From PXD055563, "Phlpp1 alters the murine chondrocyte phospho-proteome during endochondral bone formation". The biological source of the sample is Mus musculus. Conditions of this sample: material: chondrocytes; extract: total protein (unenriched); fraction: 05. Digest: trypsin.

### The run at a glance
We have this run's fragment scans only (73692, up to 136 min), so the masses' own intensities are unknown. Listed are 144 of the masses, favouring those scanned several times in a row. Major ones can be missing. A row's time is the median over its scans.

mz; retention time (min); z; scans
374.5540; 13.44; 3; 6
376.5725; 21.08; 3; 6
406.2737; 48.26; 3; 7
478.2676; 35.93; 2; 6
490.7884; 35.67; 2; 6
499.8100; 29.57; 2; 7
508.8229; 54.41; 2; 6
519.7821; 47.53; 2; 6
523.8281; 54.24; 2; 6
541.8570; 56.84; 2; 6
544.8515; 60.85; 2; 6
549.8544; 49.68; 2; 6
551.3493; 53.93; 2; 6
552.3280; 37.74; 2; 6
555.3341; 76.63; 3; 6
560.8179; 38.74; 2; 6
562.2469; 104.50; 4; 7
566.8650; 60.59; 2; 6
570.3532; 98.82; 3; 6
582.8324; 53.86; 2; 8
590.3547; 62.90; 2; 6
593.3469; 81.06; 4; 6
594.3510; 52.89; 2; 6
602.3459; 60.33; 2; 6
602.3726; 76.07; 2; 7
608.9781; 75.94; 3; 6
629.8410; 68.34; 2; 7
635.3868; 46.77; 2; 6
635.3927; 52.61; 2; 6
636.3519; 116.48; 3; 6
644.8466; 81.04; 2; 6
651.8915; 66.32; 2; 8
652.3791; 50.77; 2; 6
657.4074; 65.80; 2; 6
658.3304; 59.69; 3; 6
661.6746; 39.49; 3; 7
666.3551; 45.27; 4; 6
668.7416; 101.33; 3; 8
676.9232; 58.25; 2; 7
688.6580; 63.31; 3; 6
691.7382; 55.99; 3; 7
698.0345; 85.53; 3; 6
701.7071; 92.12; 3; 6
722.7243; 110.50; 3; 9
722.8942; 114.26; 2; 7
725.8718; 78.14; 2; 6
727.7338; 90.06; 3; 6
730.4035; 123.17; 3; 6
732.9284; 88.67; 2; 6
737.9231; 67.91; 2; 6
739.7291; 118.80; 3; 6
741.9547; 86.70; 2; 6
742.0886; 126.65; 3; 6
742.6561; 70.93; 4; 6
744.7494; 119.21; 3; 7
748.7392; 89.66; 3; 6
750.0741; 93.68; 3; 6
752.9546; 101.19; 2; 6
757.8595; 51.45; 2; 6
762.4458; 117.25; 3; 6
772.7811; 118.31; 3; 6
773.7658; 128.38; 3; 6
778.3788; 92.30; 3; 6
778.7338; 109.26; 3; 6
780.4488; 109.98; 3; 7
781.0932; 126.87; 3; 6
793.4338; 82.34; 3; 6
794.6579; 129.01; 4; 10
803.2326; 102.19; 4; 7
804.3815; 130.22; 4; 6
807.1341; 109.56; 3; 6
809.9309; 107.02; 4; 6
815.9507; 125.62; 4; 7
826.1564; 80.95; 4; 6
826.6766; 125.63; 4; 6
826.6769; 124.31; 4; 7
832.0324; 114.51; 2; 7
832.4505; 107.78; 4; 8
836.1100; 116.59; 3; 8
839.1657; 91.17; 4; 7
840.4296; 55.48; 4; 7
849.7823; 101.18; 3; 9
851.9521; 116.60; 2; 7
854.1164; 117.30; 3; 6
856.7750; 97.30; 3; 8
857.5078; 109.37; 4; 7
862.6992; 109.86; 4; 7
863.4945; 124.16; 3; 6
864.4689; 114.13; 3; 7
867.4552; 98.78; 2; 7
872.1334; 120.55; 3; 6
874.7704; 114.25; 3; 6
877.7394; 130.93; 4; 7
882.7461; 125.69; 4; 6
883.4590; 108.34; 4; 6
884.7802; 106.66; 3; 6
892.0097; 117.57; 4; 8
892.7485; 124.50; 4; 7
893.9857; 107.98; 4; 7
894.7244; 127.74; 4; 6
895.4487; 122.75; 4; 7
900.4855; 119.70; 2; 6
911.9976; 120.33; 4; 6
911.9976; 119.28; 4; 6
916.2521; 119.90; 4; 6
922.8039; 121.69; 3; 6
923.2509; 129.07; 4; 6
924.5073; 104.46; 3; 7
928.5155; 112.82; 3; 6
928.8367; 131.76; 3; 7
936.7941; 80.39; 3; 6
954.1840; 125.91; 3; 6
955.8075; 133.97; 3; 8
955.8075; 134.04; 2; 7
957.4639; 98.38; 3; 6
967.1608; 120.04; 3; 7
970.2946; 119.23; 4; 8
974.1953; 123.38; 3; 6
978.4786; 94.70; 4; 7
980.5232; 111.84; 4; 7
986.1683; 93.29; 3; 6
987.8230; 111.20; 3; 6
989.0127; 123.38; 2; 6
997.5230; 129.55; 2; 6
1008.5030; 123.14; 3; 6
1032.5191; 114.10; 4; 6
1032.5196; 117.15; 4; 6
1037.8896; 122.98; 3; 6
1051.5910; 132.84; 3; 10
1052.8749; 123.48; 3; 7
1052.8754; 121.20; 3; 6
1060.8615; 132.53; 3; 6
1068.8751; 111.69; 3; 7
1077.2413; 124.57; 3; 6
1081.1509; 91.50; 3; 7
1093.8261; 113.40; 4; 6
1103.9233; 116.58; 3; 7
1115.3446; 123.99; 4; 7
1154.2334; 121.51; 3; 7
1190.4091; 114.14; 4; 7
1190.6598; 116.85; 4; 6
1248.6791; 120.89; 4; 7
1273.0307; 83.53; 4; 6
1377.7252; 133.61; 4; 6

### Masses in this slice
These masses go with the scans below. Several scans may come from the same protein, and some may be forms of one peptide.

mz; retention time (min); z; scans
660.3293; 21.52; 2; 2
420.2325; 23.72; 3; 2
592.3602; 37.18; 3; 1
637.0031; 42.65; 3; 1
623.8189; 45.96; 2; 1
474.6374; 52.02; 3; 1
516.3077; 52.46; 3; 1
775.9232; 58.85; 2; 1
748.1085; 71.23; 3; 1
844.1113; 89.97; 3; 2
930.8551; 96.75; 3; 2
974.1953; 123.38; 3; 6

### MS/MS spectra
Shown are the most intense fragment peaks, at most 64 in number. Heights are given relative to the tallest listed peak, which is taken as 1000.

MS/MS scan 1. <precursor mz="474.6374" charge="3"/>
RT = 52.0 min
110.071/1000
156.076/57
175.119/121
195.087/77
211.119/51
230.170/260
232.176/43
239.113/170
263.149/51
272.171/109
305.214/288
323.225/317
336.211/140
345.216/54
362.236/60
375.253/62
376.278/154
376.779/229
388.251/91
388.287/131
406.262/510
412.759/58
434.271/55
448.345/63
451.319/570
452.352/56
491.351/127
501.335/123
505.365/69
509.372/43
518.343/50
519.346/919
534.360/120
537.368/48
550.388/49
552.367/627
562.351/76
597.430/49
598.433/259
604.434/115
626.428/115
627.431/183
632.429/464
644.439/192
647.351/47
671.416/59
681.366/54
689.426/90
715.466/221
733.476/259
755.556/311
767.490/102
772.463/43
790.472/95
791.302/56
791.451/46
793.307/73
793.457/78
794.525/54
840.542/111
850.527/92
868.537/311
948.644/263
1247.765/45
Sequence: (+304.21)-TLITHTK(+304.21)
Posterior probability: 99%
Annotation:
H immonium	110.071
int. TH-CO	211.119
int. TH	239.113
tag ion	305.214
y3-H2O^2	336.211
y3^2	345.216
b1	406.262
y1	451.319
a2	491.351
b2-H2O	501.335
b2	519.346
y2-H2O	534.360
y2	552.367
a3	604.434
b3	632.429
y3-H2O	671.416
y3	689.426
b4-H2O	715.466
b4	733.476
y4-H2O	772.463
y4	790.472

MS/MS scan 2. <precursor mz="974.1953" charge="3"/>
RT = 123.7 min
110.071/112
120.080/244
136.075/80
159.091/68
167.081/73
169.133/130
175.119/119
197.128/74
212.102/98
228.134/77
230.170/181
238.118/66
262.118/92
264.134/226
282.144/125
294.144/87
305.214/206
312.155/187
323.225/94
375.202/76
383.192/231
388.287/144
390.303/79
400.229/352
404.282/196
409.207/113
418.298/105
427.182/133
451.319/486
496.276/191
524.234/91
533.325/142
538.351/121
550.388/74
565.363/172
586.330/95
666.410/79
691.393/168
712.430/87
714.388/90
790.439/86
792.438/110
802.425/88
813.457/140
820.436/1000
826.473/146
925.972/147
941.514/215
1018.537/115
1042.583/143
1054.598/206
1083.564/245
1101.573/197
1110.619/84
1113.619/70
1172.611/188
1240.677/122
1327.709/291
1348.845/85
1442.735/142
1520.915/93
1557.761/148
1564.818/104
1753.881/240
Sequence: unassigned

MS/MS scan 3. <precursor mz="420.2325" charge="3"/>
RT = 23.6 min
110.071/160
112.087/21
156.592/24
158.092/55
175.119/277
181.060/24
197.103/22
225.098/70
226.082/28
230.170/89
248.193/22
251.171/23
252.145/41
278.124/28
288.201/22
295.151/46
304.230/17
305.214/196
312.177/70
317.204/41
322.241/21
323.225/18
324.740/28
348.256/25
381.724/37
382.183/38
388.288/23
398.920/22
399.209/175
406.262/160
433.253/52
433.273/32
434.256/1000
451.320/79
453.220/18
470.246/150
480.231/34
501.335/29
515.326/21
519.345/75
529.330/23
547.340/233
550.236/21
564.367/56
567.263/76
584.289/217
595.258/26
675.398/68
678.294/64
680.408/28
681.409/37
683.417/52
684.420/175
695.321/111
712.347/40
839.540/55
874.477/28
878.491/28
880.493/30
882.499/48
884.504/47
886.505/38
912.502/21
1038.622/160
Sequence: (+304.21)-EIQNASHR
Posterior probability: 99%
Annotation:
H immonium	110.071
R-NH3 immonium	112.087
y2^2	156.592
y1-NH3	158.092
y1	175.119
int. SH-CO	197.103
int. SH	225.098
y2-NH3	295.151
tag ion	305.214
y2	312.177
y3-NH3	382.183
y3	399.209
a1	406.262
b1	434.256
y4-NH3	453.220
y4	470.246
a2	519.345
b2-H2O	529.330
b2	547.340
y5-NH3	567.263
y5	584.289
b3	675.398
y6-NH3	695.321
y6	712.347

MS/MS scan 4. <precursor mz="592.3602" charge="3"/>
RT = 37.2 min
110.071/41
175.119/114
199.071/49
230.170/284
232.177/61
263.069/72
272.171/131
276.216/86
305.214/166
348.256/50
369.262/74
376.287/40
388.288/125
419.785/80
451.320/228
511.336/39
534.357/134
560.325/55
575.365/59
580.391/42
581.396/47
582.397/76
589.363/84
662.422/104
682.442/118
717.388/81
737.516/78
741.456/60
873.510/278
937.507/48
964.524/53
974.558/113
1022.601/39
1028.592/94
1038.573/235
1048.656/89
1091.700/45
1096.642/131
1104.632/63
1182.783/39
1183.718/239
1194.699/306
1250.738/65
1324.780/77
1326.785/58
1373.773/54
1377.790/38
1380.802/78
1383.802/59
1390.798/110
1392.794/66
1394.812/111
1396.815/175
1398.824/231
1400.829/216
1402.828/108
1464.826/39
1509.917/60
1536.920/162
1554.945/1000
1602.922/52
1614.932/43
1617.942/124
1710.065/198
Sequence: (+304.21)-K(+304.21)TPNQM(+15.99)K(+304.21)
Posterior probability: 90%
Annotation:
tag ion	305.214
b1^2	369.262
b2^2	419.785
y1	451.320
y2-CH4SO	534.357
b5^2	589.363
b1	737.516
y5-CH4SO	873.510
y5	937.507
y6-CH4SO	974.558

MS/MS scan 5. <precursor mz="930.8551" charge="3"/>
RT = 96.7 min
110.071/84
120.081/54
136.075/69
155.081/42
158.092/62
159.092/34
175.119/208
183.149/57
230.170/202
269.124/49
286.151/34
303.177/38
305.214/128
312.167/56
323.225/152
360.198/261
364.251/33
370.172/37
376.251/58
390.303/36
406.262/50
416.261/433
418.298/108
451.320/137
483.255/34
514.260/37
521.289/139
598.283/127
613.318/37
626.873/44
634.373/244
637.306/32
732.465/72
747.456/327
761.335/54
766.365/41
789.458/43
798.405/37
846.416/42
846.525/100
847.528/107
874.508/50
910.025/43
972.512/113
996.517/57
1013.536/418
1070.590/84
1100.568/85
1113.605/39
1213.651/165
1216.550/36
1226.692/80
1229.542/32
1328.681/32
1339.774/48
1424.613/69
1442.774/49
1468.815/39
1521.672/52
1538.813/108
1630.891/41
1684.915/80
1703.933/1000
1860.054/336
Sequence: (+304.21)-LSGEK(+304.21)EPLDLGAPISSLDGQR
Posterior probability: 98%
Annotation:
y1-NH3	158.092
y1	175.119
y2-NH3	286.151
y2	303.177
tag ion	305.214
y3	360.198
a1	390.303
b1	418.298
int. PISSLD	613.318
b6^2	626.873
b9^2	789.458
b11^2	874.508
b12^2	910.025
y9	972.512
y11	1100.568
y12	1213.651
y13	1328.681
y15	1538.813

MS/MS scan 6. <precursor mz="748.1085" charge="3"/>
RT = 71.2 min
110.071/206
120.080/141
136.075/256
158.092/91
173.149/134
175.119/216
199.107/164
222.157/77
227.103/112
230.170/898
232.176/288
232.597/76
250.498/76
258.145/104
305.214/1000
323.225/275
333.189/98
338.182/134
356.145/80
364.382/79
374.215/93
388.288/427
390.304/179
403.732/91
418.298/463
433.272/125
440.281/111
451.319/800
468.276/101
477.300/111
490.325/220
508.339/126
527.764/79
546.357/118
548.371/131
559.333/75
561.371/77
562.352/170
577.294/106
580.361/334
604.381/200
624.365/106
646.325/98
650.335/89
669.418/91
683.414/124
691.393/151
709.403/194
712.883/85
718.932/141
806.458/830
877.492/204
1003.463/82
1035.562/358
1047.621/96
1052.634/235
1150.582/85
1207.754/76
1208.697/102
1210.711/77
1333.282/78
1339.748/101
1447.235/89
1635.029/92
Sequence: (+304.21)-LK(+304.21)ELN(+0.98)GTAPEEK(+304.21)
Posterior probability: 99%
Annotation:
tag ion	305.214
int. PEE	356.145
a1	390.304
y4^2	403.732
b1	418.298
y1	451.319
b3^2	490.325
y2-H2O	562.352
y2	580.361
b5^2	604.381
b7^2	683.414
y3-H2O	691.393
y3	709.403
b8^2	718.932
y4	806.458
y5	877.492
y7	1035.562
y8	1150.582
b5	1207.754

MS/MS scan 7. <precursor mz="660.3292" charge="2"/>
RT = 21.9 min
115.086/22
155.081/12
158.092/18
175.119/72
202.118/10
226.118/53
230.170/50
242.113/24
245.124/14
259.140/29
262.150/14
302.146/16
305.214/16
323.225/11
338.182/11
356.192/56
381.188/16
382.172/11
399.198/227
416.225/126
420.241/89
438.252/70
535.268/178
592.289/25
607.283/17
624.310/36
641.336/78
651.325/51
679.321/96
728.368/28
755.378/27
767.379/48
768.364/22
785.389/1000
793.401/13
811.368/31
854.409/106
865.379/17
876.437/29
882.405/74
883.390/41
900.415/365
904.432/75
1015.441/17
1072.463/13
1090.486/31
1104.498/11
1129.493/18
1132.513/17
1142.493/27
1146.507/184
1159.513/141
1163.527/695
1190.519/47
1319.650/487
Sequence: (+304.21)-DN(+0.98)GSPQPGSR
Posterior probability: 99%
Annotation:
int. PG	155.081
y1-NH3	158.092
y1	175.119
int. PQ	226.118
int. GSP	242.113
y2-NH3	245.124
y2	262.150
y3-NH3	302.146
tag ion	305.214
y4-NH3	399.198
y4	416.225
b1	420.241
b2	535.268
b3	592.289
y6-NH3	624.310
y6	641.336
parent-H2O^2	651.325
b4	679.321
y7	728.368
y8-H2O	767.379
y8-NH3	768.364
y8	785.389
a6	876.437
y9-H2O	882.405
y9-NH3	883.390
y9	900.415
b6	904.432
parent	1319.650

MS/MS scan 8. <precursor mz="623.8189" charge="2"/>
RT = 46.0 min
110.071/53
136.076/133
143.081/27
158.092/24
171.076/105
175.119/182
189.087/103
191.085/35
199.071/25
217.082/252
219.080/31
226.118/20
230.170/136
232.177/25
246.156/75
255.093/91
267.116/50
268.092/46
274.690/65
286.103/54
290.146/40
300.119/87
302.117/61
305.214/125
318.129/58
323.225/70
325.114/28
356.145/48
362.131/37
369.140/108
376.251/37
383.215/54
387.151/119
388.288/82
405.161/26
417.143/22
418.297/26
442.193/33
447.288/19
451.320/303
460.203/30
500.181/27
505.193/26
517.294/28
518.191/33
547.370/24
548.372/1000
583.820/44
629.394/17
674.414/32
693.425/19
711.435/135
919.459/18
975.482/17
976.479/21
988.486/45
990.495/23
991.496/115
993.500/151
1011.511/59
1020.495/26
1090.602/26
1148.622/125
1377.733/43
Sequence: TDTSMYPK(+304.21)
Posterior probability: 99%
Annotation:
Y immonium	136.076
a2	189.087
int. SM-CO	191.085
b2-H2O	199.071
b2	217.082
int. SM	219.080
b3-H2O	300.119
tag ion	305.214
b3	318.129
b4-H2O	387.151
b4	405.161
y1	451.320
b5-H2O	518.191
y2	548.372
y3-H2O	693.425
y3	711.435

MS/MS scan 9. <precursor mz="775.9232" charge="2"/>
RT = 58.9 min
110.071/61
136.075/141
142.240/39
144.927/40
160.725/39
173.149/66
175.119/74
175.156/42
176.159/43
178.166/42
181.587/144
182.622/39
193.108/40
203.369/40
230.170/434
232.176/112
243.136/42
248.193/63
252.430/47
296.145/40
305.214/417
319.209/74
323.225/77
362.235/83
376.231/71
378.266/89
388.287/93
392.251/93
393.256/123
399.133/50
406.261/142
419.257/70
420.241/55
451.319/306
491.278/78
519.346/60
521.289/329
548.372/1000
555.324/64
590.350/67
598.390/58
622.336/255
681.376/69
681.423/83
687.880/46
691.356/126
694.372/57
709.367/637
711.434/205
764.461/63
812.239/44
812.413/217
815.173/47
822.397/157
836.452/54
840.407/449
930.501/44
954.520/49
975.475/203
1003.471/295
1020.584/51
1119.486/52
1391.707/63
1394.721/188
Against scan 8, this peptide measures about 304.21 Da heavier. The peaks in common include scan 8's y1, y2 and y3. Shifted by that mass: scan 8's b2 to 521.289, b3 to 622.336, b4 to 709.367.
Sequence: (+304.21)-TDTSMYPK(+304.21)
Posterior probability: 99%
Annotation:
Y immonium	136.075
tag ion	305.214
a1	378.266
b1	406.261
y1	451.319
b2	521.289
y2	548.372
b3	622.336
a4	681.376
b4-H2O	691.356
b4	709.367
y3	711.434
a5	812.413
b5-H2O	822.397
b5	840.407
a6	975.475
b6	1003.471

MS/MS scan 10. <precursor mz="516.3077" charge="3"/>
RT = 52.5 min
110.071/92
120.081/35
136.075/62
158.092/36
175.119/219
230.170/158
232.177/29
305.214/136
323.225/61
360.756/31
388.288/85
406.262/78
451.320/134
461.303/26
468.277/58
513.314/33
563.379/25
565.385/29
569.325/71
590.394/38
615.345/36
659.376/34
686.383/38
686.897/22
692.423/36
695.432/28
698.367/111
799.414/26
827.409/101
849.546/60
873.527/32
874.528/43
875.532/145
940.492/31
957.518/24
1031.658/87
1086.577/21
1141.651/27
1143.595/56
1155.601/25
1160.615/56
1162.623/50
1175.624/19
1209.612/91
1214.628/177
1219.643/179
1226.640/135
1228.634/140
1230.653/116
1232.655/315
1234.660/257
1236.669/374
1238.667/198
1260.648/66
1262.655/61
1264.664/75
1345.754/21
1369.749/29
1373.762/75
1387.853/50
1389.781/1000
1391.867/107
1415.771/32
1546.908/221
Sequence: (+304.21)-TYEELK(+304.21)R
Posterior probability: 90%
Annotation:
Y immonium	136.075
y1-NH3	158.092
y1	175.119
tag ion	305.214
y3^2	360.756
b1	406.262
b2	569.325
y2-NH3	590.394
b6^2	686.897
b3	698.367
a4	799.414
b4	827.409
y4	849.546
b5	940.492
y6	1141.651
parent	1546.908

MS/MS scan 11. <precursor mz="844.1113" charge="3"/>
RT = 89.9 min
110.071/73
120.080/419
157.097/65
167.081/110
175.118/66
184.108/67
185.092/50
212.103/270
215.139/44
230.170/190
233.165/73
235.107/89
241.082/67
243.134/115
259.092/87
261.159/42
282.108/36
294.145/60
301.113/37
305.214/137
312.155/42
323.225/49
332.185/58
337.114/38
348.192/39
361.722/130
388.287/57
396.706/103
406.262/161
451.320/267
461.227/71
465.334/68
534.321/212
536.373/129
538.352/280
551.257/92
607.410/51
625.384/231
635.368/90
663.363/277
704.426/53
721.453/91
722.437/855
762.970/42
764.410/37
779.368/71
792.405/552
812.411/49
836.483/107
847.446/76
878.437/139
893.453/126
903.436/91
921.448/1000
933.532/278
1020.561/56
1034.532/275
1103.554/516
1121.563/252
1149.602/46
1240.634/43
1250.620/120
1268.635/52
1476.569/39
Sequence: (+304.21)-TQEEEISFLESPNPSSK(+304.21)
Posterior probability: 99%
Annotation:
F immonium	120.080
int. SP-CO	157.097
int. SP-H2O	167.081
int. PN-CO	184.108
int. SP	185.092
int. PN	212.103
int. EI-CO	215.139
int. FL-CO	233.165
int. SF	235.107
int. EE-H2O	241.082
int. EI	243.134
int. EE	259.092
int. FL	261.159
tag ion	305.214
int. ISF	348.192
y4^2	361.722
b1	406.262
y1	451.320
b2	534.321
y2	538.352
y3	625.384
a3	635.368
b3	663.363
y4-H2O	704.426
y4	722.437
a4	764.410
b4	792.405
y5	836.483
a5	893.453
b5-H2O	903.436
b5	921.448
y6	933.532
y7	1020.561
b6	1034.532
b7-H2O	1103.554
b7	1121.563
y8	1149.602
a8	1240.634
b8-H2O	1250.620
b8	1268.635

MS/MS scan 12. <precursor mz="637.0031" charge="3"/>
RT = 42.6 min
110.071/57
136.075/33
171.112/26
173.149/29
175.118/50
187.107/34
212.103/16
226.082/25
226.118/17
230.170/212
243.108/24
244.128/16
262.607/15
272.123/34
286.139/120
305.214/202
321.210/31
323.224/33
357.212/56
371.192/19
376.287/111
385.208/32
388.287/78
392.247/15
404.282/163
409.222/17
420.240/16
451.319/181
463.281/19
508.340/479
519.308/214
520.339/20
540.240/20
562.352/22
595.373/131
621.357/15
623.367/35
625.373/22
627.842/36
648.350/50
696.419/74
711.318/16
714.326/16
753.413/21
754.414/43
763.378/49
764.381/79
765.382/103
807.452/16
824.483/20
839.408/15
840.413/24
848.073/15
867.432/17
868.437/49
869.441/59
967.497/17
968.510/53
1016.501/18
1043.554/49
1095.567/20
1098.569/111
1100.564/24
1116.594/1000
Sequence: IGDVVGSSGANQQTSGK(+304.21)
Posterior probability: 99%
Annotation:
b2	171.112
int. VGS-H2O	226.118
int. GAN	243.108
int. VGS	244.128
int. GDV	272.123
b3	286.139
tag ion	305.214
a4	357.212
int. GDVV	371.192
b4	385.208
y1	451.319
y2	508.340
y3	595.373
y4	696.419
y5-NH3	807.452
y5	824.483

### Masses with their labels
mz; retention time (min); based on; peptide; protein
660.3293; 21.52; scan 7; (+304.21)-DN(+0.98)GSPQPGSR; Atp13a1
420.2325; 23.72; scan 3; (+304.21)-EIQNASHR; Atp13a1
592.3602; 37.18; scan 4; (+304.21)-K(+304.21)TPNQM(+15.99)K(+304.21); Srsf10
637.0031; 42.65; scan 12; IGDVVGSSGANQQTSGK(+304.21); Plaa
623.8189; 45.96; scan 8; TDTSMYPK(+304.21); Gusb
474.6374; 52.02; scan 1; (+304.21)-TLITHTK(+304.21); Gusb
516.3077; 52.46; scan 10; (+304.21)-TYEELK(+304.21)R; Sel1l
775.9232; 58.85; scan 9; (+304.21)-TDTSMYPK(+304.21); Gusb
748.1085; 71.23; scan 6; (+304.21)-LK(+304.21)ELN(+0.98)GTAPEEK(+304.21); Plaa
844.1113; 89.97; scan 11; (+304.21)-TQEEEISFLESPNPSSK(+304.21); Sel1l
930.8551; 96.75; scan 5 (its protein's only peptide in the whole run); (+304.21)-LSGEK(+304.21)EPLDLGAPISSLDGQR; Rgs12 (rests on one peptide)
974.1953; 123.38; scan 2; no label; -

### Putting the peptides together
- Scans 1, 8 and 9: 2 peptides of Beta-glucuronidase (Gusb, P12265). These scans cover residues 189-196 and 461-467 of its 648 residues.
- Scans 3 and 7: 2 peptides of Endoplasmic reticulum transmembrane helix translocase (Atp13a1, Q9EPE9). These scans cover residues 19-28 and 732-739 of its 1200 residues.
- Scans 6 and 12: 2 peptides of Phospholipase A-2-activating protein (Plaa, P27612). These scans cover residues 377-393 and 555-566 of its 794 residues.
- Scans 10 and 11: 2 peptides of Protein sel-1 homolog 1 (Sel1l, Q9Z2G6). These scans cover residues 82-105 of its 790 residues.